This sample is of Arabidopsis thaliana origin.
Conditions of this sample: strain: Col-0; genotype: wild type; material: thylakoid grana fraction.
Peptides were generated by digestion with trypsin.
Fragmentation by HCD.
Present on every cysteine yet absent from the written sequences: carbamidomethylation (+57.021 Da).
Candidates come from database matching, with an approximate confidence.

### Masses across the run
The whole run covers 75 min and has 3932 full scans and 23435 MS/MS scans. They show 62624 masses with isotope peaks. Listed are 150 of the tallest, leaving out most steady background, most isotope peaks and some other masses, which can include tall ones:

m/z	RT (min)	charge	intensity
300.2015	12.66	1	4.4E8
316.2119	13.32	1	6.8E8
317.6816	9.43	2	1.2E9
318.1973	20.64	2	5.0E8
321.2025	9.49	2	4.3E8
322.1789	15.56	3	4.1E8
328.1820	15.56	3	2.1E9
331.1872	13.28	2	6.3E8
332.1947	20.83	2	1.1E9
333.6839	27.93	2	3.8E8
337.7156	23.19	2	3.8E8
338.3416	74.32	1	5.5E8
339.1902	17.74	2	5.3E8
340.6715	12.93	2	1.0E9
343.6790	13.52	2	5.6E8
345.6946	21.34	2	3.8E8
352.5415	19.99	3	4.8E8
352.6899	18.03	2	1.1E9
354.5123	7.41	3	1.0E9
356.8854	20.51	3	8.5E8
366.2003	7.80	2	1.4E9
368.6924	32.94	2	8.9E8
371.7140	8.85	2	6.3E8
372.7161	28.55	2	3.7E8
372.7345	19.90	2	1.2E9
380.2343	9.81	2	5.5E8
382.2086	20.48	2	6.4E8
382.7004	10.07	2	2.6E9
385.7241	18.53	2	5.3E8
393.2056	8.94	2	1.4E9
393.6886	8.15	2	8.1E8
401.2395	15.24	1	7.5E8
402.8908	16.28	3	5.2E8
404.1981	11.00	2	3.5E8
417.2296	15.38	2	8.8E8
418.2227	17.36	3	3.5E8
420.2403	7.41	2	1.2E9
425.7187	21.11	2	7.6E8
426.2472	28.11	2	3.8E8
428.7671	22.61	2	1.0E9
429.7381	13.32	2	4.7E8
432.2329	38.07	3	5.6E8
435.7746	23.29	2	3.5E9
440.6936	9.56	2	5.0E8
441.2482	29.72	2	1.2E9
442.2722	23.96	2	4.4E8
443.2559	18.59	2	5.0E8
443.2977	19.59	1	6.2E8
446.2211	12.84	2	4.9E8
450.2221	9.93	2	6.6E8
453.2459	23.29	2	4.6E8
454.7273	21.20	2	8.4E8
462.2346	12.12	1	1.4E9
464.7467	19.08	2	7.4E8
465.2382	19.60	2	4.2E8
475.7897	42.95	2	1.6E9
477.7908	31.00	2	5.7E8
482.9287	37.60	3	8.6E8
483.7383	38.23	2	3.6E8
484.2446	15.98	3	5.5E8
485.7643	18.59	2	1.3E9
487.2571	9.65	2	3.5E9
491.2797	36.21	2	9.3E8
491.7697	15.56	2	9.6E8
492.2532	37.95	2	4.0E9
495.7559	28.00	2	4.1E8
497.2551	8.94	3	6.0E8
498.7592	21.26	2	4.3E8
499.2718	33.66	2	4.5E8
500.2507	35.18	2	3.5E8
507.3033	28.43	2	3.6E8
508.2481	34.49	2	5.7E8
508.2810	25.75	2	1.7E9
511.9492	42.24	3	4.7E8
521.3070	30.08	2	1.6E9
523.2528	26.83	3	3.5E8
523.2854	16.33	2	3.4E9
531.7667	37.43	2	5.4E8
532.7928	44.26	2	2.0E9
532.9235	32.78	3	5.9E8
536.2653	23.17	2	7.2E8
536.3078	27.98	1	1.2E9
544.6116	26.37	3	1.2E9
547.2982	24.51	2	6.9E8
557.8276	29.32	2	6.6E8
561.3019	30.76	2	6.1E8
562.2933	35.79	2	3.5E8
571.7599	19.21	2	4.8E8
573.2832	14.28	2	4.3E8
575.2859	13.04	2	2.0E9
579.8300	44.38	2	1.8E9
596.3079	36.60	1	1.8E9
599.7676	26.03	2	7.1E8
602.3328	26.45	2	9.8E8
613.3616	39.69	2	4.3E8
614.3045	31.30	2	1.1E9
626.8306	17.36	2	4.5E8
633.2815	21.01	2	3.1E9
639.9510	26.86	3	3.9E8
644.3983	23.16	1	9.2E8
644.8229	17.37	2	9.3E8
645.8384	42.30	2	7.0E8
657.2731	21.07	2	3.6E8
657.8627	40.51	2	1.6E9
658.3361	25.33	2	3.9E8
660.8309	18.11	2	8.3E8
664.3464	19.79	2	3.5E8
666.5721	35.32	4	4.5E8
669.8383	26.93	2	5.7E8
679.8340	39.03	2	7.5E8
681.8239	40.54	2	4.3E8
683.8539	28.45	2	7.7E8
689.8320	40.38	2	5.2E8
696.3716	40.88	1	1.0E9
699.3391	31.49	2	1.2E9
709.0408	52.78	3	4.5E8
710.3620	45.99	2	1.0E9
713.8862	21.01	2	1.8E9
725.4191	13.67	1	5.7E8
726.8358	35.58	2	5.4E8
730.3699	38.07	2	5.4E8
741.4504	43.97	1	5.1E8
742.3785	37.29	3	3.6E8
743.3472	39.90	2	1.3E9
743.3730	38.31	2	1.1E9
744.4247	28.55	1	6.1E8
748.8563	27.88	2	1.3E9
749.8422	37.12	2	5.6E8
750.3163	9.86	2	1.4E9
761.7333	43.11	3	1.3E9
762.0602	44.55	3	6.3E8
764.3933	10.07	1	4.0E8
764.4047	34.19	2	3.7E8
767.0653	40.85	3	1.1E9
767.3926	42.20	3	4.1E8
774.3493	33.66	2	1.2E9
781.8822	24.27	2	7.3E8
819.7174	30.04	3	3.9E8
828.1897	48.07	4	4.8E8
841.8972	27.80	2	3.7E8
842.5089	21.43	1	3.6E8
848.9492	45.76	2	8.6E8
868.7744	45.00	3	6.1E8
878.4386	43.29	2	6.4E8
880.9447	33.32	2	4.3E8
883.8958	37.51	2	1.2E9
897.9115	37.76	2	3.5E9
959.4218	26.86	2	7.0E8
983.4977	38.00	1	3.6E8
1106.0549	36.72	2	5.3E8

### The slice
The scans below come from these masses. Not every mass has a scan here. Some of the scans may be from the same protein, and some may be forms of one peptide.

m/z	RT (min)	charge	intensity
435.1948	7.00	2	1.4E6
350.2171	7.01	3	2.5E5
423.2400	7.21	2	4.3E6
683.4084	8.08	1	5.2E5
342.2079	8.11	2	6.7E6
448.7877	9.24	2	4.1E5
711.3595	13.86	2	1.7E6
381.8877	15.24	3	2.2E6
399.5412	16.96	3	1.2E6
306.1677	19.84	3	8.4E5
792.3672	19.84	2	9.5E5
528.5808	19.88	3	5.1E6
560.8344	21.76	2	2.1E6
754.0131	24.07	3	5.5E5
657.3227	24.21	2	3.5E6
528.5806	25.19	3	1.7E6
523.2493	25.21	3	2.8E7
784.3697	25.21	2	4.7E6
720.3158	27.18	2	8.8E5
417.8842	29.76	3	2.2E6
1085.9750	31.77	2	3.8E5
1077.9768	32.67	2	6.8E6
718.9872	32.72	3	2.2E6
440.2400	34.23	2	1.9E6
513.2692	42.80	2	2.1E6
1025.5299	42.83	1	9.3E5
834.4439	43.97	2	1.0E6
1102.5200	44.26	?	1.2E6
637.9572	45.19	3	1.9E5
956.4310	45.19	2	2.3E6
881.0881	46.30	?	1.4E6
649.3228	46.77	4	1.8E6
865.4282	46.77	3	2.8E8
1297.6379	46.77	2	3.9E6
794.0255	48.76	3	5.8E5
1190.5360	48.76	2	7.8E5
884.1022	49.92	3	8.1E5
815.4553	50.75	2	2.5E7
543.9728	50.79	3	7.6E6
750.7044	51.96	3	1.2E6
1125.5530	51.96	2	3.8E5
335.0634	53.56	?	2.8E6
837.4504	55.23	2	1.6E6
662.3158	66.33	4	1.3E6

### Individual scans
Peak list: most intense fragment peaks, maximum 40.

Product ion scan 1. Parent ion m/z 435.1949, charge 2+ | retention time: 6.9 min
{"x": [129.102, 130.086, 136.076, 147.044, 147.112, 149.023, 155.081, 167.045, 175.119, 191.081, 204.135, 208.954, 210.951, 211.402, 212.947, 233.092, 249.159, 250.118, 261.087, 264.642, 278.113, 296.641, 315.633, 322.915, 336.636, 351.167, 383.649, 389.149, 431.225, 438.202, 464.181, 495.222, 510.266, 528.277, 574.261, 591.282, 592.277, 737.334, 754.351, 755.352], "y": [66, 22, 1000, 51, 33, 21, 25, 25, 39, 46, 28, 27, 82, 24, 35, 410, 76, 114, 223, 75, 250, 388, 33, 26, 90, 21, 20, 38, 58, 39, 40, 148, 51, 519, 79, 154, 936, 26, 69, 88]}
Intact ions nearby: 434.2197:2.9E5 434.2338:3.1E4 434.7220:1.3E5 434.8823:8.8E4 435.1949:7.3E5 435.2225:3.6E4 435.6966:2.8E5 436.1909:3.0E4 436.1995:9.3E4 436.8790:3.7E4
Leading candidate: YNPGSM[Oxidation]GK, probability 0.99
From: Photosystem I chlorophyll a/b-binding protein 3-1, chloroplastic (LHCA3, Q9SY97)
Assignments: {"129.102": "y1-H2O", "130.086": "y1-NH3", "136.076": "immonium Y", "147.112": "y1", "155.081": "internal PG", "204.135": "y2", "250.118": "a2", "261.087": "b2-NH3", "264.642": "y6-CH4SO(2+)", "278.113": "b2", "296.641": "y6(2+)", "351.167": "y3", "389.149": "internal PGSM[Oxidation]", "431.225": "y5-CH4SO", "438.202": "y4", "495.222": "y5", "528.277": "y6-CH4SO", "574.261": "y6-H2O", "592.277": "y6"}

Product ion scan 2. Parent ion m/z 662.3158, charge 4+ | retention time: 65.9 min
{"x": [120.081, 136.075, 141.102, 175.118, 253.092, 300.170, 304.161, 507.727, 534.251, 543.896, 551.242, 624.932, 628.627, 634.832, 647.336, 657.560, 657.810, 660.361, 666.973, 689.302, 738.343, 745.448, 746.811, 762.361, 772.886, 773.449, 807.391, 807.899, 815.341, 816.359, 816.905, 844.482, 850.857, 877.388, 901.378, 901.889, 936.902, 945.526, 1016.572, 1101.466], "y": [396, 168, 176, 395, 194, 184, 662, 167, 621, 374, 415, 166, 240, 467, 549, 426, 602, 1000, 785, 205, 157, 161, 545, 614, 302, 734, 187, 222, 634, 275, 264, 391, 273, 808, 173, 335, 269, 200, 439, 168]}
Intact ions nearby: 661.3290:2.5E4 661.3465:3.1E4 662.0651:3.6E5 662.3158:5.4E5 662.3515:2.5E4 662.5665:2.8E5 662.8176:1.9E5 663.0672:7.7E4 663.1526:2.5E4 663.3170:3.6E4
Leading candidate: unknown
Part of the spectrum fits: RIWFGIATAHDFESHDDITEER, 4+, precursor 662.07. Ions: y1 175.118, y2 304.161, y4 534.251, y5 647.336, b5 660.361, y6 762.361, b6 773.449, b7 844.482, y7 877.388, b8 945.526, b9 1016.572

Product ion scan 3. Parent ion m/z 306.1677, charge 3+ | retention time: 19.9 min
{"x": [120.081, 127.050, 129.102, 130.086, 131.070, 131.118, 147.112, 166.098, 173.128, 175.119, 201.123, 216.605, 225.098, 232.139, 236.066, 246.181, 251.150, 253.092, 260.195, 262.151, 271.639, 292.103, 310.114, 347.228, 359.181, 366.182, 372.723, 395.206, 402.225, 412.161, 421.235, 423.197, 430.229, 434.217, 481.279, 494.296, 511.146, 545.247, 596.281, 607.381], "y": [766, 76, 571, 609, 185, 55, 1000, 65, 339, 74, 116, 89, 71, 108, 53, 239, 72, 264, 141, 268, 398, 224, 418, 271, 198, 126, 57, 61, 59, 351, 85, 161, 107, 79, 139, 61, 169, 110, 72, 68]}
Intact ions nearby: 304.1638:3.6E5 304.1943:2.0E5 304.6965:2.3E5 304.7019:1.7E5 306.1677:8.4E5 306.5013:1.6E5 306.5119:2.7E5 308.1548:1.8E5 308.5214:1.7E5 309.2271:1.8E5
Leading candidate: GDHLFTVK, probability 0.99
From: hypothetical protein (AT9943_LOCUS5972, A0A7G2E8T0)
Assignments: {"120.081": "immonium F", "129.102": "y1-H2O", "130.086": "y1-NH3", "147.112": "y1", "173.128": "internal TV-CO", "201.123": "internal TV", "225.098": "internal DH-CO", "246.181": "y2", "251.150": "internal HL", "253.092": "internal DH", "292.103": "b3-H2O", "310.114": "b3", "347.228": "y3", "372.723": "y6(2+)", "421.235": "y7-H2O(2+)", "423.197": "b4", "494.296": "y4", "607.381": "y5"}

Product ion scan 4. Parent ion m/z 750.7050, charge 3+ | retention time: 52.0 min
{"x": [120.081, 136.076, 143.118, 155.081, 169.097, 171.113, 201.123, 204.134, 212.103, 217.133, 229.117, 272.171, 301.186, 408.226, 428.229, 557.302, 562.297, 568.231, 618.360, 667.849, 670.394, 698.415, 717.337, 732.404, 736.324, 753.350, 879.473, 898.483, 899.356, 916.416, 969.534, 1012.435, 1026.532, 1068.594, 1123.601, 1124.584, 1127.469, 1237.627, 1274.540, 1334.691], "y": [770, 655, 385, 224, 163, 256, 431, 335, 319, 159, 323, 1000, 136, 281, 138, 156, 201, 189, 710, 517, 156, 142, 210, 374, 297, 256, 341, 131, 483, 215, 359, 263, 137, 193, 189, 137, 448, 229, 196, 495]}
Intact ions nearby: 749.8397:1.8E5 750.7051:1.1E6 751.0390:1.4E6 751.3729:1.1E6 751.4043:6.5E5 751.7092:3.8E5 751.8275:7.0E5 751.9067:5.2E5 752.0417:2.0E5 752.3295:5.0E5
Leading candidate: GLAGS[Formyl]GNPAYPGGPFFNPLGFGK, probability 0.80
From: Photosystem I chlorophyll a/b-binding protein 3-1, chloroplastic (LHCA3, Q9SY97), if the peptide is right
Assignments: {"120.081": "immonium F", "136.076": "immonium Y", "143.118": "a2", "155.081": "internal PG", "169.097": "internal PA", "171.113": "b2", "204.134": "y2", "212.103": "internal NP", "408.226": "y4", "562.297": "y10(2+)", "568.231": "b7-NH3", "618.360": "y6", "667.849": "y13(2+)", "732.404": "y7", "736.324": "b9-NH3", "753.350": "b9", "879.473": "y8", "916.416": "b10", "1026.532": "y9", "1123.601": "y10", "1237.627": "y12", "1334.691": "y13"}

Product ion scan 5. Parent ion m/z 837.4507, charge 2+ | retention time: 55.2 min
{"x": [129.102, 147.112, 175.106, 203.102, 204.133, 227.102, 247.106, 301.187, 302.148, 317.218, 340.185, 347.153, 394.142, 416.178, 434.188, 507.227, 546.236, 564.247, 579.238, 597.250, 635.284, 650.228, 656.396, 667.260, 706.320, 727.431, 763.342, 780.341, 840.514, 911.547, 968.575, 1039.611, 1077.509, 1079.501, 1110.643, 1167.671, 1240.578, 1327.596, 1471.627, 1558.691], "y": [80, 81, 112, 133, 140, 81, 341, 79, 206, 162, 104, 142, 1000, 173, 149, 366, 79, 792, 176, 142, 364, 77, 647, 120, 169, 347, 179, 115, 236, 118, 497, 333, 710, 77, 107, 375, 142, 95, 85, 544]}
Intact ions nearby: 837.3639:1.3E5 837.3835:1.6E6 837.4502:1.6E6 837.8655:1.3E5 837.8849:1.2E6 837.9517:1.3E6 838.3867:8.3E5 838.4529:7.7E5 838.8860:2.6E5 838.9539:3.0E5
Leading candidate: [Formyl]-FAM[Oxidation]LGAAGAIAPEILGK, probability 0.90
From: Photosystem I chlorophyll a/b-binding protein 3-1, chloroplastic (LHCA3, Q9SY97)
Assignments: {"129.102": "y1-H2O", "147.112": "y1", "204.133": "y2", "227.102": "internal PE", "247.106": "b2", "317.218": "y3", "340.185": "internal PEI", "394.142": "b3", "507.227": "b4", "546.236": "b5-H2O", "564.247": "b5", "635.284": "b6", "656.396": "y6", "706.320": "b7", "727.431": "y7", "763.342": "b8", "840.514": "y8", "911.547": "y9", "968.575": "y10", "1039.611": "y11", "1110.643": "y12", "1167.671": "y13"}

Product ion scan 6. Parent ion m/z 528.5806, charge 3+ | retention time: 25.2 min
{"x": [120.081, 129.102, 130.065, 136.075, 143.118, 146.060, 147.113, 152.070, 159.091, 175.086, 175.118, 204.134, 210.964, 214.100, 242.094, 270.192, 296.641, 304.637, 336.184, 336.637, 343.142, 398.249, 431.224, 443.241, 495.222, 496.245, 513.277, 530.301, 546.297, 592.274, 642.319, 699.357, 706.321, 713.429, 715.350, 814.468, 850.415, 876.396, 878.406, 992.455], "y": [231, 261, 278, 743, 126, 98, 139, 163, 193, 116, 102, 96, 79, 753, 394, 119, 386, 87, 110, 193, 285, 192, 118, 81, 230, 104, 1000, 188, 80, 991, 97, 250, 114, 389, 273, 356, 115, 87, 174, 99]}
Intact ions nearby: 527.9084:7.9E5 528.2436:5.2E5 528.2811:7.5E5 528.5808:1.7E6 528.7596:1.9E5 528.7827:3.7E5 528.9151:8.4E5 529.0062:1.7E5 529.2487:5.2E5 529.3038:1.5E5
Against scan 1, the neutral mass is about 714.34 Da heavier. Recurring here: that scan's y1, y2, y5, y6 and y6(2+). Shifted by that mass: scan 1's b2 to 992.455 (b7 here).
Leading candidate: RLQDW[Oxidation]YNPGSM[Oxidation]GK, probability 0.70
From: Photosystem I chlorophyll a/b-binding protein 3-1, chloroplastic (LHCA3, Q9SY97), if the peptide is right
Assignments: {"129.102": "y1-H2O", "136.075": "immonium Y", "147.113": "y1", "159.091": "immonium W", "204.134": "y2", "270.192": "b2", "296.641": "y6(2+)", "398.249": "b3", "431.224": "y5-CH4SO", "495.222": "y5", "496.245": "b4-NH3", "513.277": "b4", "592.274": "y6", "642.319": "y7-CH4SO", "706.321": "y7", "715.350": "b5", "850.415": "a6", "878.406": "b6", "992.455": "b7"}

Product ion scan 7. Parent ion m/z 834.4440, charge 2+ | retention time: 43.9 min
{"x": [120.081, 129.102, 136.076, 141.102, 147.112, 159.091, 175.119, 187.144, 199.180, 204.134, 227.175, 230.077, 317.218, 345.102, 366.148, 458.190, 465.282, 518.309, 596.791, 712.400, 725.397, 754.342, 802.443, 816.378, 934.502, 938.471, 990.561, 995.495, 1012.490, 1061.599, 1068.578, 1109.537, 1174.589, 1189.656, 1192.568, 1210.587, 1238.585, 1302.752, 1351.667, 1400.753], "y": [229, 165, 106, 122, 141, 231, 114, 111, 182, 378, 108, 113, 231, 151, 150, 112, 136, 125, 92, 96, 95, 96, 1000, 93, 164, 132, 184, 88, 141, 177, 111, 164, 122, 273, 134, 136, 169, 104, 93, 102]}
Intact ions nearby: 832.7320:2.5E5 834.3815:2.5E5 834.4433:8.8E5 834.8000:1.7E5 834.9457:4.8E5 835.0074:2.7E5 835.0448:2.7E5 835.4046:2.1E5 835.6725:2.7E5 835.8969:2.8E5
Leading candidate: unidentified

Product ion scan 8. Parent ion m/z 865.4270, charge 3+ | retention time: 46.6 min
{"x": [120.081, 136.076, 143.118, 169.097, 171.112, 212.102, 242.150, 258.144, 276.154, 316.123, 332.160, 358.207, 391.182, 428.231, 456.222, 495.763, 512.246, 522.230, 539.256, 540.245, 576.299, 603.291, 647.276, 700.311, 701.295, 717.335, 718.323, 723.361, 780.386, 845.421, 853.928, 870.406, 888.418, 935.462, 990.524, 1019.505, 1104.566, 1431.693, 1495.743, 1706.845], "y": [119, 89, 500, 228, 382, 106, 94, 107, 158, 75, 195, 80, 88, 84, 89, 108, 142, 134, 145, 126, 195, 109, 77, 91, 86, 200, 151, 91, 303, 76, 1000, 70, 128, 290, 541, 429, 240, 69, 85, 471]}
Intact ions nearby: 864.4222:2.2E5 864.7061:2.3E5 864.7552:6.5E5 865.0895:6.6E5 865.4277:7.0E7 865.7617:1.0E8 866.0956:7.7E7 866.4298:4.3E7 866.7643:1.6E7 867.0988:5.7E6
Leading candidate: GLAGSGNPAYPGGPFFNPLGFGKDEK, probability 0.99
From: Photosystem I chlorophyll a/b-binding protein 3-1, chloroplastic (LHCA3, Q9SY97)
Assignments: {"120.081": "immonium F", "136.076": "immonium Y", "143.118": "a2", "169.097": "internal PA", "171.112": "b2", "212.102": "internal NP", "242.150": "b3", "258.144": "y2-H2O", "276.154": "y2", "316.123": "internal GSGN", "332.160": "internal PAY", "391.182": "y3", "456.222": "internal PGGPF", "495.763": "y9(2+)", "539.256": "b7-H2O", "540.245": "b7-NH3", "576.299": "y5", "603.291": "internal PFFNP", "723.361": "y6", "780.386": "y7", "845.421": "y16-NH3(2+)", "853.928": "y16(2+)", "870.406": "b10-H2O", "888.418": "b10", "935.462": "y17(2+)", "990.524": "y9", "1019.505": "y19(2+)", "1104.566": "y10", "1495.743": "y13", "1706.845": "y16"}

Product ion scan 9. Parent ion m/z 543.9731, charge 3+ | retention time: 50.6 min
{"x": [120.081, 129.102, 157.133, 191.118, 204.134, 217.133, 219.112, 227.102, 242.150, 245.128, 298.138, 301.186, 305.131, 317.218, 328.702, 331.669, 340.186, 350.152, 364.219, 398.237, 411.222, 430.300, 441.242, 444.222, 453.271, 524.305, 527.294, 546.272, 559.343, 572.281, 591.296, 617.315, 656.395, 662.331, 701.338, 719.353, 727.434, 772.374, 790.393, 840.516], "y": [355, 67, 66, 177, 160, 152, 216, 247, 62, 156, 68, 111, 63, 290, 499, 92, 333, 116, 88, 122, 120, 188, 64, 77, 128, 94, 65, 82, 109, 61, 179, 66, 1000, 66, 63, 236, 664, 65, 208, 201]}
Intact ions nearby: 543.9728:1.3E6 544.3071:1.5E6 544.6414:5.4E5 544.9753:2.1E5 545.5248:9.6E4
Against scan 5, this peptide measures about 43.99 Da lighter. The peaks in common include scan 5's y2, y3, y6, y7 and y8. Shifted by that mass: scan 5's b3 to 350.152, b6 to 591.296, b7 to 662.331, b8 to 719.353.
Leading candidate: FAMLGAAGAIAPEILGK, probability 0.99
From: Photosystem I chlorophyll a/b-binding protein 3-1, chloroplastic (LHCA3, Q9SY97)
Assignments: {"120.081": "immonium F", "129.102": "y1-H2O", "191.118": "a2", "204.134": "y2", "219.112": "b2", "227.102": "internal PE", "242.150": "internal LGA", "298.138": "internal APE", "317.218": "y3", "328.702": "y6(2+)", "340.186": "internal PEI", "350.152": "b3", "364.219": "y7(2+)", "411.222": "internal IAPE", "430.300": "y4", "453.271": "internal PEIL", "559.343": "y5", "591.296": "b6", "656.395": "y6", "662.331": "b7", "701.338": "b8-H2O", "719.353": "b8", "727.434": "y7", "772.374": "b9-H2O", "790.393": "b9", "840.516": "y8"}

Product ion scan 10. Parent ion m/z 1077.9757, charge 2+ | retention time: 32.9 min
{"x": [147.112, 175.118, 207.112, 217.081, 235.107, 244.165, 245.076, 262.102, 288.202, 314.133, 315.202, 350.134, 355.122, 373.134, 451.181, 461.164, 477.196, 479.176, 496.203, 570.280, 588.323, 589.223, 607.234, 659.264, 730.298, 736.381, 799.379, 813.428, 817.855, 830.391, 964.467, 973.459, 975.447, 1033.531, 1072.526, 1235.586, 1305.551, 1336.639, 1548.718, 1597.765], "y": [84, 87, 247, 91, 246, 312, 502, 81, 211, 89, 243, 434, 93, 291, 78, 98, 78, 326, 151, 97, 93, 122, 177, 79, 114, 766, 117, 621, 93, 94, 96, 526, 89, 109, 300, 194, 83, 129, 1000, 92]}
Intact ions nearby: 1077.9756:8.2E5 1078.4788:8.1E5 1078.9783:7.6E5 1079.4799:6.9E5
Leading candidate: SFDEQPDTYVCPQCIAPK, probability 0.99
From: Rubredoxin family protein (AN1_LOCUS22495, A0A5S9Y595)
Assignments: {"147.112": "y1", "207.112": "a2", "217.081": "internal DT", "235.107": "b2", "244.165": "y2", "245.076": "internal DE", "314.133": "internal PDT", "315.202": "y3", "350.134": "b3", "355.122": "internal DEQ-H2O", "373.134": "internal DEQ", "451.181": "a4", "461.164": "b4-H2O", "477.196": "internal PDTY", "479.176": "b4", "589.223": "b5-H2O", "607.234": "b5", "813.428": "y7", "973.459": "y8", "1072.526": "y9", "1235.586": "y10", "1336.639": "y11", "1548.718": "y13"}

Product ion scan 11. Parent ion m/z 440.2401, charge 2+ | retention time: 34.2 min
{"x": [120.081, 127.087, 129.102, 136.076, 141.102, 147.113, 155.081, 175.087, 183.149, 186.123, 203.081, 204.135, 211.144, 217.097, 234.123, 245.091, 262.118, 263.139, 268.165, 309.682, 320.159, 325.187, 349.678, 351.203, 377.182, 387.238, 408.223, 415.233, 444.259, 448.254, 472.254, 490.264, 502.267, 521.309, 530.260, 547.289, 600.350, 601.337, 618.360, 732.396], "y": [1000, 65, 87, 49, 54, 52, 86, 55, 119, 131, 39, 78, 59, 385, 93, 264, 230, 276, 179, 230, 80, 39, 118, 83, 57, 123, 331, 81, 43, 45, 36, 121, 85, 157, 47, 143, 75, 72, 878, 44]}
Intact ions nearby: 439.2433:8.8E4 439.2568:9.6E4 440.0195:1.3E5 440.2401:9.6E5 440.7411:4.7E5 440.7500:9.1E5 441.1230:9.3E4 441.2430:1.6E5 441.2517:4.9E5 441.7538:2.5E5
Leading candidate: FNPLGFGK, probability 0.99
From: Photosystem I chlorophyll a/b-binding protein 3-1, chloroplastic (LHCA3, Q9SY97)
Assignments: {"120.081": "immonium F", "129.102": "y1-H2O", "147.113": "y1", "183.149": "internal PL-CO", "186.123": "y2-H2O", "204.135": "y2", "211.144": "internal PL", "234.123": "a2", "245.091": "b2-NH3", "262.118": "b2", "268.165": "internal PLG", "309.682": "y6(2+)", "325.187": "internal NPL", "351.203": "y3", "408.223": "y4", "415.233": "internal PLGF", "444.259": "a4", "472.254": "b4", "521.309": "y5", "601.337": "y6-NH3", "618.360": "y6", "732.396": "y7"}

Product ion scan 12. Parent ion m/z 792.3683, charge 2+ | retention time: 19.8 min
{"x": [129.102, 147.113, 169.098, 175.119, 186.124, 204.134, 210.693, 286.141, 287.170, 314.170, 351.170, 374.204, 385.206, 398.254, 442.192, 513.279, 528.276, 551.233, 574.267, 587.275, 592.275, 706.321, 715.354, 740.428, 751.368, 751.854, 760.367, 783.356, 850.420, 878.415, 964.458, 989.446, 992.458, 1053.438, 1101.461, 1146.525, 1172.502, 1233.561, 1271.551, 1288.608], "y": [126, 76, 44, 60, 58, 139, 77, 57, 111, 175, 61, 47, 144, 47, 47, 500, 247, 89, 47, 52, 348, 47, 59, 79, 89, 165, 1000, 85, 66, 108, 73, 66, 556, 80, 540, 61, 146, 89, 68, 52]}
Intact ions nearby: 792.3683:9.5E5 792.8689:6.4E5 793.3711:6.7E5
Against scan 1, the neutral mass is about 714.35 Da heavier. The peaks in common include that scan's y1, y2, y3 and y6. Moved by the same mass: that scan's b2 to 992.458 (b7 here).
Leading candidate: RLQDW[Oxidation]YNPGSM[Oxidation]GK, probability 0.90
From: Photosystem I chlorophyll a/b-binding protein 3-1, chloroplastic (LHCA3, Q9SY97)
Assignments: {"129.102": "y1-H2O", "147.113": "y1", "186.124": "y2-H2O", "204.134": "y2", "287.170": "y3-CH4SO", "351.170": "y3", "374.204": "y4-CH4SO", "398.254": "b3", "513.279": "b4", "528.276": "y6-CH4SO", "574.267": "y6-H2O", "592.275": "y6", "706.321": "y7", "715.354": "b5", "760.367": "prec-CH4SO(2+)", "783.356": "prec-H2O(2+)", "850.420": "a6", "878.415": "b6", "964.458": "a7", "992.458": "b7", "1053.438": "y9-H2O", "1146.525": "b9", "1233.561": "b10"}

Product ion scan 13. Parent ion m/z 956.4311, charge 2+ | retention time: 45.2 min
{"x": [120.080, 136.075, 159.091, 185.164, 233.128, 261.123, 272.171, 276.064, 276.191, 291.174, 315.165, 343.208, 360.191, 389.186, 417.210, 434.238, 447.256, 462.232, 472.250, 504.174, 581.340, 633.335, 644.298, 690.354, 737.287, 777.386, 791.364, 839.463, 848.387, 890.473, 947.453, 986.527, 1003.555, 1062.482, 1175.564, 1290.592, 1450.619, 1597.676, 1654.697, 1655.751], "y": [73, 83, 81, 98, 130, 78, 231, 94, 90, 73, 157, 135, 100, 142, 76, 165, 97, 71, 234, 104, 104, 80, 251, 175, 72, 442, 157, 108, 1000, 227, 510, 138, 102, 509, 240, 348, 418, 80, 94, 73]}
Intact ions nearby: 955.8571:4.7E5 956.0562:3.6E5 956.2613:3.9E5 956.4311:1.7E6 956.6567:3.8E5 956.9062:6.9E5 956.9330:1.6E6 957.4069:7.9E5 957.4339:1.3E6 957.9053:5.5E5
Leading candidate: SGLGFCDLDVGFGDEAPR, probability 0.99
From: Photosynthetic NDH subunit of lumenal location 4, chloroplastic (PNSL4, Q9SCY3)
Assignments: {"120.080": "immonium F", "272.171": "y2", "276.064": "internal CD", "315.165": "b4", "343.208": "y3", "434.238": "a5", "462.232": "b5", "472.250": "y4", "504.174": "internal CDLD", "644.298": "y6", "737.287": "b7", "791.364": "y7", "848.387": "y8", "947.453": "y9", "1062.482": "y10", "1175.564": "y11", "1290.592": "y12", "1450.619": "y13", "1597.676": "y14", "1654.697": "y15"}

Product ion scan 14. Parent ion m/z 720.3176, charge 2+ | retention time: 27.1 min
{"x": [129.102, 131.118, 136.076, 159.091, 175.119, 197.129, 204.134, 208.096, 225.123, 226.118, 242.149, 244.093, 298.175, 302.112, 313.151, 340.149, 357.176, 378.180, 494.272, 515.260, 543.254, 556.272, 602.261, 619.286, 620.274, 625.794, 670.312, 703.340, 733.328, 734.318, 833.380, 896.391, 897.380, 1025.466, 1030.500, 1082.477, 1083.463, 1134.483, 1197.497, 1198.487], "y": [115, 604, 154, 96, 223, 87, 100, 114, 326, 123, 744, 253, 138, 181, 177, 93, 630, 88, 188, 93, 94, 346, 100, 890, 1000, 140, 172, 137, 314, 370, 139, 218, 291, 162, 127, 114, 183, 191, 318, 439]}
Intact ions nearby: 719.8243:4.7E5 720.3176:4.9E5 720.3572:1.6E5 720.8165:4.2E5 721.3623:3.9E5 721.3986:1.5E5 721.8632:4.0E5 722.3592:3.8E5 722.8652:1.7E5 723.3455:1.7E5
Leading candidate: LQDWYNPGS[Formyl]M[Oxidation]GK, probability 0.50; alternatively LQDWYNP[Oxidation]GS[Formyl]MGK, probability 0.35
The site of the modification is ambiguous.
From: Photosystem I chlorophyll a/b-binding protein 3-1, chloroplastic (LHCA3, Q9SY97)
Assignments for the first candidate: {"129.102": "y1-H2O", "136.076": "immonium Y", "159.091": "immonium W", "204.134": "y2", "225.123": "b2-NH3", "242.149": "b2", "244.093": "internal QD", "302.112": "internal DW", "340.149": "b3-NH3", "357.176": "b3", "515.260": "a4", "543.254": "b4", "556.272": "y6-CH4SO", "602.261": "y6-H2O", "620.274": "y6", "734.318": "y7", "833.380": "y8-CH4SO", "897.380": "y8", "1083.463": "y9", "1134.483": "y10-CH4SO", "1198.487": "y10"}

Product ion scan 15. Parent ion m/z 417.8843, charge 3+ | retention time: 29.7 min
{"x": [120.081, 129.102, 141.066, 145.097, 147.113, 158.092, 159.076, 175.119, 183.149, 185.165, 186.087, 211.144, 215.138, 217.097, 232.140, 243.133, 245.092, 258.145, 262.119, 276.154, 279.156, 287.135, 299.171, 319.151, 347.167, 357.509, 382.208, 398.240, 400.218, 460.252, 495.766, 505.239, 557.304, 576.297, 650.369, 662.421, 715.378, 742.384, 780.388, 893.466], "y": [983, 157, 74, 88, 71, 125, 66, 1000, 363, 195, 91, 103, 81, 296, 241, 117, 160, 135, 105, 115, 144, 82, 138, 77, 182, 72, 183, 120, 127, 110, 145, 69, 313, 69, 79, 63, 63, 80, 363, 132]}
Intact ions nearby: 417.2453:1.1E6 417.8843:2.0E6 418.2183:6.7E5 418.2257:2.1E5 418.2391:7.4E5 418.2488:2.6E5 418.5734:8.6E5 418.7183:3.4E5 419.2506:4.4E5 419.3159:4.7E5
Against scan 11, this peptide measures about 372.17 Da heavier. The peaks in common include that scan's b2 and y1. Shifted by that mass, divided by the ion's charge: that scan's y2 to 576.297 (y5 here), y4 to 780.388 (y7 here), y5 to 893.466 (y8 here), y6(2+) to 495.766 (y9(2+) here).
Leading candidate: FNPLGFGKDEK, probability 0.99
From: Photosystem I chlorophyll a/b-binding protein 3-1, chloroplastic (LHCA3, Q9SY97)
Assignments: {"120.081": "immonium F", "129.102": "y1-H2O", "147.113": "y1", "245.092": "b2-NH3", "258.145": "y2-H2O", "262.119": "b2", "276.154": "y2", "382.208": "internal NPLG", "495.766": "y9(2+)", "576.297": "y5", "780.388": "y7", "893.466": "y8"}

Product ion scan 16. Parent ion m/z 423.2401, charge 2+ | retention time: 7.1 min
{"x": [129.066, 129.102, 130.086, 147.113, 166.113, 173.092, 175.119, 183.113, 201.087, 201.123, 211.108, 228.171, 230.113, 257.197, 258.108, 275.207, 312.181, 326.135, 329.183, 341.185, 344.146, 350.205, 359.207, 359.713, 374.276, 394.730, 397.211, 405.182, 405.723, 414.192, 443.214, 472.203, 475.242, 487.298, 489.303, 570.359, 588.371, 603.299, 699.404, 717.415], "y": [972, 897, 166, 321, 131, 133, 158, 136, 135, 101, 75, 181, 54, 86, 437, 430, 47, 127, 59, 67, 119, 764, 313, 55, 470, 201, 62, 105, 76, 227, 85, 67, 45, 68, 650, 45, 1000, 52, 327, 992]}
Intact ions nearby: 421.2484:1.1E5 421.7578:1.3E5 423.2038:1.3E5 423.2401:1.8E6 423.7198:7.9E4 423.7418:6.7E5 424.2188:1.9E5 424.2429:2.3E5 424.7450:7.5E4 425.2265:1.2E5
Leading candidate: GAEVDVKK, probability 0.99
From: Rubredoxin family protein (AN1_LOCUS22495, A0A5S9Y595)
Assignments: {"129.066": "b2", "129.102": "y1-H2O", "130.086": "y1-NH3", "147.113": "y1", "173.092": "internal AE-CO", "201.087": "internal AE", "228.171": "internal VK", "230.113": "a3", "257.197": "y2-H2O", "258.108": "b3", "275.207": "y2", "326.135": "internal EVD-H2O", "341.185": "b7-H2O(2+)", "344.146": "internal EVD", "350.205": "y6-H2O(2+)", "359.207": "y6(2+)", "374.276": "y3", "394.730": "y7(2+)", "443.214": "internal EVDV", "472.203": "b5", "489.303": "y4", "570.359": "y5-H2O", "588.371": "y5", "699.404": "y6-H2O", "717.415": "y6"}

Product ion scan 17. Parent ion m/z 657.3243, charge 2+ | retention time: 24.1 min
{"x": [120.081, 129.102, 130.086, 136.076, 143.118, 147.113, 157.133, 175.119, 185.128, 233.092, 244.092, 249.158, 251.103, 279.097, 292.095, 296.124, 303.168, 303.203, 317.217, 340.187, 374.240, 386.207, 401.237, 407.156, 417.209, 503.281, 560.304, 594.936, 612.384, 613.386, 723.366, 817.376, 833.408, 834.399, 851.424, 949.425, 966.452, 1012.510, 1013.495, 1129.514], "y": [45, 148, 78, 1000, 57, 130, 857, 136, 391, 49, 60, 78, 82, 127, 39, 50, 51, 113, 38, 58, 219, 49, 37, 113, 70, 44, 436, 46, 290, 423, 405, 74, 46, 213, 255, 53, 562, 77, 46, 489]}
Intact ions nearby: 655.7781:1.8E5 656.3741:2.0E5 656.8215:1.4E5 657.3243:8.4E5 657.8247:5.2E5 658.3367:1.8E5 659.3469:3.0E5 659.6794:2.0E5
Leading candidate: ALYDQYGEAGVK, probability 0.99
From: hypothetical protein (AT9943_LOCUS5972, A0A7G2E8T0)
Assignments: {"129.102": "y1-H2O", "130.086": "y1-NH3", "136.076": "immonium Y", "147.113": "y1", "157.133": "a2", "185.128": "b2", "244.092": "internal DQ", "251.103": "internal YD-CO", "279.097": "internal YD", "303.203": "y3", "374.240": "y4", "407.156": "internal YDQ", "417.209": "y8-H2O(2+)", "503.281": "y5", "560.304": "y6", "723.366": "y7", "833.408": "y8-H2O", "834.399": "y8-NH3", "851.424": "y8", "949.425": "y9-NH3", "966.452": "y9", "1129.514": "y10"}

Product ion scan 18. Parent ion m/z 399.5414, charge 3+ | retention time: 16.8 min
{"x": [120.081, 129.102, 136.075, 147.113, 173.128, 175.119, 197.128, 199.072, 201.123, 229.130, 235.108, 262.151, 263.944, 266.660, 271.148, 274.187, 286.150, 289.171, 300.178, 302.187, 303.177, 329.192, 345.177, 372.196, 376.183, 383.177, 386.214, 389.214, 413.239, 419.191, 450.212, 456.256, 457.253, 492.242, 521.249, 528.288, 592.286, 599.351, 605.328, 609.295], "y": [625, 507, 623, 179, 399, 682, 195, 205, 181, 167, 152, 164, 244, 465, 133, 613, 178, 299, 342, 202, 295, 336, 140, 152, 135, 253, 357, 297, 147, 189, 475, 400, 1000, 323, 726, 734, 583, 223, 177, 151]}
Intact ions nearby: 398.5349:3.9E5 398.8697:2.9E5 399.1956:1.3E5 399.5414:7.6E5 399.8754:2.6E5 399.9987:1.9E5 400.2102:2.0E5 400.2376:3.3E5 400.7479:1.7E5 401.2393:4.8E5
Leading candidate: TKDFLAAM[Oxidation]QR, probability 0.99
From: Large ribosomal subunit protein uL4c (RPL4, O50061)
Assignments: {"120.081": "immonium F", "175.119": "y1", "286.150": "y2-NH3", "303.177": "y2", "345.177": "b3", "376.183": "internal DFL", "386.214": "y3-CH4SO", "450.212": "y3", "457.253": "y4-CH4SO", "492.242": "b4", "521.249": "y4", "528.288": "y5-CH4SO", "592.286": "y5", "605.328": "b5"}

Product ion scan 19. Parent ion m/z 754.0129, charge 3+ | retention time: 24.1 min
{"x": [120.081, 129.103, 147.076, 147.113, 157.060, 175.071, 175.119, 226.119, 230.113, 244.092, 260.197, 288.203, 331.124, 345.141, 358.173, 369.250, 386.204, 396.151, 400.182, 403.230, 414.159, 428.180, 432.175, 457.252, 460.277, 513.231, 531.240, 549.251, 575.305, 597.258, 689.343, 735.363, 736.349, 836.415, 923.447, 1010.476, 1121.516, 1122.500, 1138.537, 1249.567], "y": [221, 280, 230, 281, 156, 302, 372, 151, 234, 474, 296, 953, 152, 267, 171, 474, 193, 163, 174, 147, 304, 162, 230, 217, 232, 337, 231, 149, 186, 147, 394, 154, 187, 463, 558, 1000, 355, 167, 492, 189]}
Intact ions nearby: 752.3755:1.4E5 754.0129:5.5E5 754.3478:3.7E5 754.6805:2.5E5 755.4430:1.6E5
Leading candidate: SSSSTVTDQTQQSSFNDAELK, probability 0.99
From: Probable plastid-lipid-associated protein 12, chloroplastic (PAP12, Q8LAP6)
Assignments: {"120.081": "immonium F", "129.103": "y1-H2O", "147.076": "a2", "147.113": "y1", "157.060": "b2-H2O", "175.071": "b2", "230.113": "internal QT", "244.092": "b3-H2O", "260.197": "y2", "331.124": "b4-H2O", "345.141": "internal TDQ", "358.173": "internal QTQ", "432.175": "b5-H2O", "460.277": "y4", "531.240": "b6-H2O", "549.251": "b6", "575.305": "y5", "689.343": "y6", "836.415": "y7", "923.447": "y8", "1010.476": "y9", "1121.516": "y10-NH3", "1122.500": "b11", "1138.537": "y10", "1249.567": "y11-NH3"}

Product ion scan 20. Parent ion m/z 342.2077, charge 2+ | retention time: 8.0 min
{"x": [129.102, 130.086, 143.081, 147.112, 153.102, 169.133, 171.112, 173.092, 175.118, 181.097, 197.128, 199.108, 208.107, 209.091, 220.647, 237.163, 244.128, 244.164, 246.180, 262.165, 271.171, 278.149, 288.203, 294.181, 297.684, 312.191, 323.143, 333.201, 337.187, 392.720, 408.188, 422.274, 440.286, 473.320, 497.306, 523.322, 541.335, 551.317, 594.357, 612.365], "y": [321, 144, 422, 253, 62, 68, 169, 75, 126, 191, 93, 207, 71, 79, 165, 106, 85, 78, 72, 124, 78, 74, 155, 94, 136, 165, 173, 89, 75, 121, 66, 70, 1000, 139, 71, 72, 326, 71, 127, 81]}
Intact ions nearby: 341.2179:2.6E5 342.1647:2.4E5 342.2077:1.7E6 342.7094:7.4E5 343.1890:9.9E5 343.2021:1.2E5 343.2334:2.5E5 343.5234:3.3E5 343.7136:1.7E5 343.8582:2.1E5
Leading candidate: AATPPVK, probability 0.98
From: Photosystem I chlorophyll a/b-binding protein 3-1, chloroplastic (LHCA3, Q9SY97)
Assignments: {"129.102": "y1-H2O", "130.086": "y1-NH3", "143.081": "b2", "147.112": "y1", "169.133": "internal PV-CO", "171.112": "internal TP-CO", "173.092": "internal AT", "181.097": "internal TP-H2O", "197.128": "internal PV", "199.108": "internal TP", "220.647": "y4(2+)", "244.128": "b3", "246.180": "y2", "262.165": "y5-H2O(2+)", "271.171": "y5(2+)", "294.181": "internal PPV", "297.684": "y6-H2O(2+)", "333.201": "prec-H2O(2+)", "422.274": "y4-H2O", "440.286": "y4", "523.322": "y5-H2O", "541.335": "y5", "594.357": "y6-H2O", "612.365": "y6"}

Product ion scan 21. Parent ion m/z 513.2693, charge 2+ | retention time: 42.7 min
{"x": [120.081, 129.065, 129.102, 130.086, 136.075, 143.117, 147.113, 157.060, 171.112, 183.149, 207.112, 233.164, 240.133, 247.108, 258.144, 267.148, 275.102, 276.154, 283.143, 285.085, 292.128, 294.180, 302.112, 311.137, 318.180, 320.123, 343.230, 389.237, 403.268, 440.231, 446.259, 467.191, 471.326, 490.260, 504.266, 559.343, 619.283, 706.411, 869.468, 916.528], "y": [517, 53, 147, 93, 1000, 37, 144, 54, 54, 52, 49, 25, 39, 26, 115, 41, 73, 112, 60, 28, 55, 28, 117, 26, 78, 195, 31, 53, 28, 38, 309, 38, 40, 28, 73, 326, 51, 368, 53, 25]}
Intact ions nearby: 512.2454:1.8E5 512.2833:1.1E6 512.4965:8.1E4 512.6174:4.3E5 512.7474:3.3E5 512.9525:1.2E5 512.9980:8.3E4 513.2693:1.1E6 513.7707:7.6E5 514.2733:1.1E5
Leading candidate: [Formyl]-QYFLGLEK, probability 0.90
From: Photosystem I chlorophyll a/b-binding protein 3-1, chloroplastic (LHCA3, Q9SY97)
Assignments: {"120.081": "immonium F", "129.065": "a1", "129.102": "y1-H2O", "130.086": "y1-NH3", "136.075": "immonium Y", "143.117": "internal LG-CO", "147.113": "y1", "157.060": "b1", "171.112": "internal LG", "258.144": "y2-H2O", "276.154": "y2", "283.143": "internal YF-CO", "292.128": "a2", "302.112": "b2-H2O", "311.137": "internal YF", "318.180": "internal FLG", "320.123": "b2", "389.237": "y3", "446.259": "y4", "467.191": "b3", "504.266": "prec-H2O(2+)", "559.343": "y5", "619.283": "b5-H2O", "706.411": "y6", "869.468": "y7"}

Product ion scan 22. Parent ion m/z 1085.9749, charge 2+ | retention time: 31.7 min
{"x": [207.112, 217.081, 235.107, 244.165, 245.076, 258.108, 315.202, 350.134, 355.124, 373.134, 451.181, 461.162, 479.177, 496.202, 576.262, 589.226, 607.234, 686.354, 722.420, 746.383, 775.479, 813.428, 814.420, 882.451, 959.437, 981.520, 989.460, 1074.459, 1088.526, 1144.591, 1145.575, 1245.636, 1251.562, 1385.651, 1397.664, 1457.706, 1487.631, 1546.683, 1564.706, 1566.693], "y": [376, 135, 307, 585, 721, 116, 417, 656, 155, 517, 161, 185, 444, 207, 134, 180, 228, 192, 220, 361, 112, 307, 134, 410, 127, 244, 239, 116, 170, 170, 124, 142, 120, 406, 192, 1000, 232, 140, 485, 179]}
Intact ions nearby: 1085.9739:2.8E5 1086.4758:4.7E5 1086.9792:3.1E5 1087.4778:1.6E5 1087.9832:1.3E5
Compared with scan 10, the neutral mass is about 16.00 Da heavier. Shared peaks include that scan's b2, b3, b4, b5, y2 and y3. Moved by the same mass: that scan's y8 to 989.460, y9 to 1088.526, y13 to 1564.706.
Leading candidate: SFDEQPDTYVCP[Oxidation]QCIAPK, probability 0.65
From: Rubredoxin family protein (AN1_LOCUS22495, A0A5S9Y595), if the peptide is right
Assignments: {"207.112": "a2", "235.107": "b2", "244.165": "y2", "315.202": "y3", "350.134": "b3", "355.124": "internal DEQ-H2O", "373.134": "internal DEQ", "451.181": "a4", "461.162": "b4-H2O", "479.177": "b4", "576.262": "internal PDTYV", "589.226": "b5-H2O", "607.234": "b5", "989.460": "y8", "1088.526": "y9", "1546.683": "y13-H2O", "1564.706": "y13"}

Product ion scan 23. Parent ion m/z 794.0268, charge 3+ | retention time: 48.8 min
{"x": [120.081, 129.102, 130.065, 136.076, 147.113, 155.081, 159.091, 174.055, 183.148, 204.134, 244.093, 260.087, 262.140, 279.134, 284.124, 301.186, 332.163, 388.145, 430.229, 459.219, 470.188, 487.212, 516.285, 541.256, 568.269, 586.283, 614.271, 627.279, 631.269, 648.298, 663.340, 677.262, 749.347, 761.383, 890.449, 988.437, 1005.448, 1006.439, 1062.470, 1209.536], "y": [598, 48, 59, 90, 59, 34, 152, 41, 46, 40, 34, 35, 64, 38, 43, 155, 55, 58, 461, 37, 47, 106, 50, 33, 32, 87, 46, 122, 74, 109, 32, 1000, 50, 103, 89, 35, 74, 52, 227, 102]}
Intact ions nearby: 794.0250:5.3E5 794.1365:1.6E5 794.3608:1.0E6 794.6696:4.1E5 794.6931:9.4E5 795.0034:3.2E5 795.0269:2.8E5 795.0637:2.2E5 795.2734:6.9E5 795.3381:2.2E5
Leading candidate: SGDQVVYTSSFFGDELW[Dioxidation]PADK, probability 0.90
From: Rubredoxin family protein (AN1_LOCUS22495, A0A5S9Y595)
Assignments: {"120.081": "immonium F", "129.102": "y1-H2O", "136.076": "immonium Y", "147.113": "y1", "159.091": "immonium W", "244.093": "internal DQ", "260.087": "b3", "262.140": "y2", "284.124": "internal PAD", "332.163": "internal LW[Dioxidation]", "388.145": "b4", "430.229": "y4", "459.219": "a5", "470.188": "b5-NH3", "487.212": "b5", "568.269": "b6-H2O", "586.283": "b6", "631.269": "y5-NH3", "648.298": "y5", "749.347": "b7", "761.383": "y6", "1005.448": "y8", "1006.439": "b10-H2O", "1062.470": "y9", "1209.536": "y10"}

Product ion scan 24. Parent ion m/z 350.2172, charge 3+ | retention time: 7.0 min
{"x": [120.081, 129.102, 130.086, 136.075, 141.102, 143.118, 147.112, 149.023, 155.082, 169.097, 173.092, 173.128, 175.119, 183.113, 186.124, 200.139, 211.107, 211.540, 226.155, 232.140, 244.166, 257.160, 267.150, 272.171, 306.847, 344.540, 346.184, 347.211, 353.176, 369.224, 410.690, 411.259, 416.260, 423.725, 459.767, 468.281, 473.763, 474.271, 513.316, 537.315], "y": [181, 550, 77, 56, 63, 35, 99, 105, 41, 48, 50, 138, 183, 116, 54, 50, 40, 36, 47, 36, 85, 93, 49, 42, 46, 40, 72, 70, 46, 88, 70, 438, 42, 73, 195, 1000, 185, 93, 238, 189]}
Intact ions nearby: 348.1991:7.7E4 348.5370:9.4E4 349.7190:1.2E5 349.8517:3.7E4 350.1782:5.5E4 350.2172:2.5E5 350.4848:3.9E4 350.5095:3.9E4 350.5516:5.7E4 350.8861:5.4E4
Leading candidate: LNKRPAPPR, probability 0.99
From: Rubredoxin family protein (AN1_LOCUS22495, A0A5S9Y595)
Assignments: {"141.102": "internal PA-CO", "169.097": "internal PA", "175.119": "y1", "200.139": "a2", "211.107": "b2-NH3", "272.171": "y2", "344.540": "prec-NH3(3+)", "347.211": "y6(2+)", "369.224": "y3", "411.259": "y7(2+)", "459.767": "y8-NH3(2+)", "468.281": "y8(2+)", "537.315": "y5"}

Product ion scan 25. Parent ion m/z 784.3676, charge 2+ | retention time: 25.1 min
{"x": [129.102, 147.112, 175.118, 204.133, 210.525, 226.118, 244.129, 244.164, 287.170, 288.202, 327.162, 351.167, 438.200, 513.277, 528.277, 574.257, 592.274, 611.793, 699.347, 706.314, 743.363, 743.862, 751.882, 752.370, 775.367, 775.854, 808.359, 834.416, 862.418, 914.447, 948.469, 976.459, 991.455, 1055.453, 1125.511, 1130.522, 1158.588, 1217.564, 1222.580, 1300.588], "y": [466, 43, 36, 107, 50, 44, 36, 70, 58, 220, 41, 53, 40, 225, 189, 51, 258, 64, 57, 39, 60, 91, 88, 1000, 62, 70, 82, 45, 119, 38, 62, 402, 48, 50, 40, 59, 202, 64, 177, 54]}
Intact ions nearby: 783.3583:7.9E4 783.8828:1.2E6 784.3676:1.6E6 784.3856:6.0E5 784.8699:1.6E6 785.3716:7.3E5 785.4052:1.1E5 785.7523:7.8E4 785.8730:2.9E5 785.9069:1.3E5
Against scan 12, this peptide measures about 16.00 Da lighter. The peaks in common include scan 12's b4, y1, y2, y3, y6 and y7. Shifted by that mass: scan 12's b5 to 699.347, b6 to 862.418, b7 to 976.459, b9 to 1130.522, b10 to 1217.564.
Leading candidate: RLQDWYNPGSM[Oxidation]GK, probability 0.99
From: Photosystem I chlorophyll a/b-binding protein 3-1, chloroplastic (LHCA3, Q9SY97)
Assignments: {"129.102": "y1-H2O", "147.112": "y1", "204.133": "y2", "287.170": "y3-CH4SO", "351.167": "y3", "438.200": "y4", "513.277": "b4", "528.277": "y6-CH4SO", "574.257": "y6-H2O", "592.274": "y6", "699.347": "b5", "706.314": "y7", "752.370": "prec-CH4SO(2+)", "775.367": "prec-H2O(2+)", "775.854": "prec-NH3(2+)", "834.416": "a6", "862.418": "b6", "948.469": "a7", "976.459": "b7", "991.455": "y9-CH4SO", "1055.453": "y9", "1130.522": "b9", "1217.564": "b10"}

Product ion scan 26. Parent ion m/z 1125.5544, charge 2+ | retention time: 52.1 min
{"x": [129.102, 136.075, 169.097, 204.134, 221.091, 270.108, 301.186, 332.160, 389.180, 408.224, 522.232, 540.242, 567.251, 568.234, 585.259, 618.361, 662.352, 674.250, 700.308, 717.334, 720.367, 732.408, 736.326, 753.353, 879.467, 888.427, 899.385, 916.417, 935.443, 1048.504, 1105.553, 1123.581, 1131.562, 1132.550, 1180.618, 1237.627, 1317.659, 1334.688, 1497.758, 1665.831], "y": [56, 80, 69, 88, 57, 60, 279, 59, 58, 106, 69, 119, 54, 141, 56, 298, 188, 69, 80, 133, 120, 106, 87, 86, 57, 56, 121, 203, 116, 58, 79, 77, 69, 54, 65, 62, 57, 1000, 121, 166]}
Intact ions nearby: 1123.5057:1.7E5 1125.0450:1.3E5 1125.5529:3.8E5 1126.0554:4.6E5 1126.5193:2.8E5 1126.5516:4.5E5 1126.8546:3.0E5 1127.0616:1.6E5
Compared with scan 11, the neutral mass is about 1370.63 Da heavier. Recurring here: that scan's y2, y4, y6 and y7.
Leading candidate: GLAGS[Formyl]GNPAYPGGPFFNPLGFGK, probability 0.70; alternatively [Formyl]-GLAGSGNPAYPGGPFFNPLGFGK, probability 0.10
The site of the modification is ambiguous.
From: Photosystem I chlorophyll a/b-binding protein 3-1, chloroplastic (LHCA3, Q9SY97), if the peptide is right
Assignments for the first candidate: {"129.102": "y1-H2O", "136.075": "immonium Y", "169.097": "internal PA", "204.134": "y2", "332.160": "internal PAY", "389.180": "internal AYPG", "408.224": "y4", "567.251": "b7-H2O", "568.234": "b7-NH3", "585.259": "b7", "618.361": "y6", "732.408": "y7", "736.326": "b9-NH3", "753.353": "b9", "879.467": "y8", "888.427": "a10", "899.385": "b10-NH3", "916.417": "b10", "1123.581": "y10", "1180.618": "y11", "1237.627": "y12", "1317.659": "y13-NH3", "1334.688": "y13", "1497.758": "y14", "1665.831": "y16"}

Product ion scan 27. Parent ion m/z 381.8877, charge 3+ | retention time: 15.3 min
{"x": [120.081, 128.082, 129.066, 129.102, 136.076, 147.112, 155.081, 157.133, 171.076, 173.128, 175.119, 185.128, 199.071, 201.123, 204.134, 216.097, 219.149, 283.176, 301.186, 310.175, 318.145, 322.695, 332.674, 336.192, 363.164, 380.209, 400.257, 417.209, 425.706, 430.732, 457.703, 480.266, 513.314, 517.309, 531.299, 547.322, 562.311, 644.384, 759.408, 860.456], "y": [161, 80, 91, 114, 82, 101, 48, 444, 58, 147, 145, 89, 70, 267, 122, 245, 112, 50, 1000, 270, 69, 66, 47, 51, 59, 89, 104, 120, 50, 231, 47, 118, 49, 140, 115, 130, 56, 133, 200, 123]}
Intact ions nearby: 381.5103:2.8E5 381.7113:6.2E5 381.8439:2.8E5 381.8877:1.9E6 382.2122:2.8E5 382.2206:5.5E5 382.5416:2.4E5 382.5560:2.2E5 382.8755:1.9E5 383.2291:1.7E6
Leading candidate: AIVTDLNNKR, probability 0.99
From: Large ribosomal subunit protein uL4c (RPL4, O50061)
Assignments: {"157.133": "a2", "175.119": "y1", "185.128": "b2", "322.695": "y5(2+)", "380.209": "y6(2+)", "430.732": "y7(2+)", "480.266": "y8(2+)", "531.299": "y4", "644.384": "y5", "759.408": "y6", "860.456": "y7"}

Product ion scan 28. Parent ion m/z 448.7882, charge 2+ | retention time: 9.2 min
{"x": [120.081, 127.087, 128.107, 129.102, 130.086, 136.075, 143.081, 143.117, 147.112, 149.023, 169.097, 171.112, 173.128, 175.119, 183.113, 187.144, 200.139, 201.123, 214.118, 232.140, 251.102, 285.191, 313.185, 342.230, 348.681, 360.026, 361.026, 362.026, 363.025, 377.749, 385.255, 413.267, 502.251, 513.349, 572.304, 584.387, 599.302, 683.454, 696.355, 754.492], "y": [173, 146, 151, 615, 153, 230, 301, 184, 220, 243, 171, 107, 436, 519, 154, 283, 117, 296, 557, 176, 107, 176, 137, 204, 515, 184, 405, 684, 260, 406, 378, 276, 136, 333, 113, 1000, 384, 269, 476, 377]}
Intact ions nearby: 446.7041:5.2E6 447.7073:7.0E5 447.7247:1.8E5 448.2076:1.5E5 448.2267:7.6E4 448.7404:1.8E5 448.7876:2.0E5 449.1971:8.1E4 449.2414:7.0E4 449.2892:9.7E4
Leading candidate: AAAVAKPLR, probability 0.99
From: DUF2996 family protein (NDHV, A8MR59)
Assignments: {"143.081": "b2", "175.119": "y1", "214.118": "b3", "285.191": "a4", "313.185": "b4", "342.230": "y6(2+)", "377.749": "y7(2+)", "385.255": "y3", "413.267": "y8(2+)", "513.349": "y4", "584.387": "y5", "683.454": "y6", "754.492": "y7"}

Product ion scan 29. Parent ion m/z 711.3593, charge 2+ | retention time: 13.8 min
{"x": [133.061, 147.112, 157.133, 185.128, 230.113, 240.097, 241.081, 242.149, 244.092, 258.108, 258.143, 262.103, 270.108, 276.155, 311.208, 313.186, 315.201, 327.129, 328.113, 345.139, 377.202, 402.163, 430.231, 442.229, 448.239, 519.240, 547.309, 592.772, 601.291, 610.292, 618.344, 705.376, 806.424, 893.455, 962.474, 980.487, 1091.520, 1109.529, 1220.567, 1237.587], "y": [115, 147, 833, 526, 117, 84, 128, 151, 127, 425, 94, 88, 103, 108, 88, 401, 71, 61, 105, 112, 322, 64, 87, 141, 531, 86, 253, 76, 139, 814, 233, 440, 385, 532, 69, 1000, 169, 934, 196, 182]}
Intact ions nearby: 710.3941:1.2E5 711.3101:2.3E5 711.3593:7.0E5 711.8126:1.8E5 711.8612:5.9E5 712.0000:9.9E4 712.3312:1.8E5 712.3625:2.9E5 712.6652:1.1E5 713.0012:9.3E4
Leading candidate: ALQESSTSAVATEK, probability 0.99
From: DUF2996 family protein (NDHV, A8MR59)
Assignments: {"147.112": "y1", "157.133": "a2", "185.128": "b2", "230.113": "internal QE-CO", "240.097": "internal QE-H2O", "242.149": "internal LQ", "258.108": "internal QE", "258.143": "y2-H2O", "276.155": "y2", "313.186": "b3", "327.129": "internal QES-H2O", "345.139": "internal QES", "377.202": "y3", "430.231": "y4-H2O", "442.229": "b4", "448.239": "y4", "547.309": "y5", "610.292": "y12-H2O(2+)", "618.344": "y6", "705.376": "y7", "806.424": "y8", "893.455": "y9", "962.474": "y10-H2O", "980.487": "y10", "1091.520": "y11-H2O", "1109.529": "y11", "1220.567": "y12-NH3", "1237.587": "y12"}

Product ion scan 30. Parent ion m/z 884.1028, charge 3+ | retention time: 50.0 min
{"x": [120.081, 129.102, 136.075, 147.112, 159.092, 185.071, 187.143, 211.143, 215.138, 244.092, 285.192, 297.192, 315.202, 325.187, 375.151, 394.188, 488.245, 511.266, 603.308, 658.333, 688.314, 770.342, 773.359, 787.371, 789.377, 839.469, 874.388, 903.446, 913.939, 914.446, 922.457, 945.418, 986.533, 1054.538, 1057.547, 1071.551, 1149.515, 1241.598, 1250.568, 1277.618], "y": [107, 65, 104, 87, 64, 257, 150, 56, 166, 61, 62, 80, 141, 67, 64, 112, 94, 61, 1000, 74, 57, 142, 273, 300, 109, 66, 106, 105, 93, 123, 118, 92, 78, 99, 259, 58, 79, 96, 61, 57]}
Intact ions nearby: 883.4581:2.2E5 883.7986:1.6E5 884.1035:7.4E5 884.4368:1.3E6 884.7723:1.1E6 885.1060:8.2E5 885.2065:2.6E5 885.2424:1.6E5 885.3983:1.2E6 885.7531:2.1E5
Leading candidate: unassigned

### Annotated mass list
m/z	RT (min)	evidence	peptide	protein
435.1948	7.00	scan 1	YNPGSM[Oxidation]GK	LHCA3
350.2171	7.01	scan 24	LNKRPAPPR	Rubredoxin family protein (A0A5S9Y595)
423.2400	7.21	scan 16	GAEVDVKK	Rubredoxin family protein (A0A5S9Y595)
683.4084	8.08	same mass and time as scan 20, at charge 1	AATPPVK	LHCA3
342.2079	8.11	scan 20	AATPPVK	LHCA3
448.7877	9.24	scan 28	AAAVAKPLR	NDHV
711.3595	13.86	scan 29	ALQESSTSAVATEK	NDHV
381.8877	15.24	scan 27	AIVTDLNNKR	RPL4
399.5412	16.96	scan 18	TKDFLAAM[Oxidation]QR	RPL4
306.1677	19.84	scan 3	GDHLFTVK	hypothetical protein (A0A7G2E8T0)
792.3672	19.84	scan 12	RLQDW[Oxidation]YNPGSM[Oxidation]GK	LHCA3
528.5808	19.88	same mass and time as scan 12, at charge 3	RLQDW[Oxidation]YNPGSM[Oxidation]GK	LHCA3
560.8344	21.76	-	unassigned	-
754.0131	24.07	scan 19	SSSSTVTDQTQQSSFNDAELK	PAP12
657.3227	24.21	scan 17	ALYDQYGEAGVK	hypothetical protein (A0A7G2E8T0)
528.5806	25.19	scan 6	RLQDW[Oxidation]YNPGSM[Oxidation]GK (uncertain)	LHCA3, if the peptide is right
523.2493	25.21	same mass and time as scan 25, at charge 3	RLQDWYNPGSM[Oxidation]GK	LHCA3
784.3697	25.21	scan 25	RLQDWYNPGSM[Oxidation]GK	LHCA3
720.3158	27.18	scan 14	LQDWYNPGS[Formyl]M[Oxidation]GK (site uncertain)	LHCA3
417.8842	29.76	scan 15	FNPLGFGKDEK	LHCA3
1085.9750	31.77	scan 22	SFDEQPDTYVCP[Oxidation]QCIAPK (uncertain)	Rubredoxin family protein (A0A5S9Y595), if the peptide is right
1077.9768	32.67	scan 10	SFDEQPDTYVCPQCIAPK	Rubredoxin family protein (A0A5S9Y595)
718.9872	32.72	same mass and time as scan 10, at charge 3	SFDEQPDTYVCPQCIAPK	Rubredoxin family protein (A0A5S9Y595)
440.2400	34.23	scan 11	FNPLGFGK	LHCA3
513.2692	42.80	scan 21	[Formyl]-QYFLGLEK	LHCA3
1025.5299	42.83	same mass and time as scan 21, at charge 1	[Formyl]-QYFLGLEK	LHCA3
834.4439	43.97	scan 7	unassigned	-
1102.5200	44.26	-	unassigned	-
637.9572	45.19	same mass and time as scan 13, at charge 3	SGLGFCDLDVGFGDEAPR	PNSL4
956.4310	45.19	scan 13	SGLGFCDLDVGFGDEAPR	PNSL4
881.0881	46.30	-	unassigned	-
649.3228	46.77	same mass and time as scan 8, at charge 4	GLAGSGNPAYPGGPFFNPLGFGKDEK	LHCA3
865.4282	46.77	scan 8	GLAGSGNPAYPGGPFFNPLGFGKDEK	LHCA3
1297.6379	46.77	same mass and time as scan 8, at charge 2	GLAGSGNPAYPGGPFFNPLGFGKDEK	LHCA3
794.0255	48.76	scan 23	SGDQVVYTSSFFGDELW[Dioxidation]PADK	Rubredoxin family protein (A0A5S9Y595)
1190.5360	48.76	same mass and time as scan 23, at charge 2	SGDQVVYTSSFFGDELW[Dioxidation]PADK	Rubredoxin family protein (A0A5S9Y595)
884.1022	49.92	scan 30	unassigned	-
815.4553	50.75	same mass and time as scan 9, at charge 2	FAMLGAAGAIAPEILGK	LHCA3
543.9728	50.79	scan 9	FAMLGAAGAIAPEILGK	LHCA3
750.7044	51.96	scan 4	GLAGS[Formyl]GNPAYPGGPFFNPLGFGK (uncertain)	LHCA3, if the peptide is right
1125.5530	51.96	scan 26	GLAGS[Formyl]GNPAYPGGPFFNPLGFGK (uncertain)	LHCA3, if the peptide is right
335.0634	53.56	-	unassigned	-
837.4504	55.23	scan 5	[Formyl]-FAM[Oxidation]LGAAGAIAPEILGK	LHCA3
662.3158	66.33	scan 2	unassigned	-

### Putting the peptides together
- Scans 1, 5, 8, 9, 11, 12, 14, 15, 20, 21 and 25: 9 peptides of Photosystem I chlorophyll a/b-binding protein 3-1, chloroplastic (LHCA3, Q9SY97). These scans cover residues 42-48, 106-122 and 170-216 of its 273 residues. Scans 4, 6 and 26 may belong here too.
- Scans 3 and 17: 2 peptides of hypothetical protein (AT9943_LOCUS5972, A0A7G2E8T0). These scans cover residues 138-149 and 407-414 of its 505 residues.
- Scans 10, 16, 23 and 24: 4 peptides of Rubredoxin family protein (AN1_LOCUS22495, A0A5S9Y595). These scans cover residues 124-144, 166-182 and 211-228 of its 271 residues. Scan 22 may belong here too.
- Scans 18 and 27: 2 peptides of Large ribosomal subunit protein uL4c (RPL4, O50061). These scans cover residues 86-95 and 189-198 of its 282 residues.
- Scans 28 and 29: 2 peptides of DUF2996 family protein (NDHV, A8MR59). These scans cover residues 47-60 and 84-92 of its 206 residues.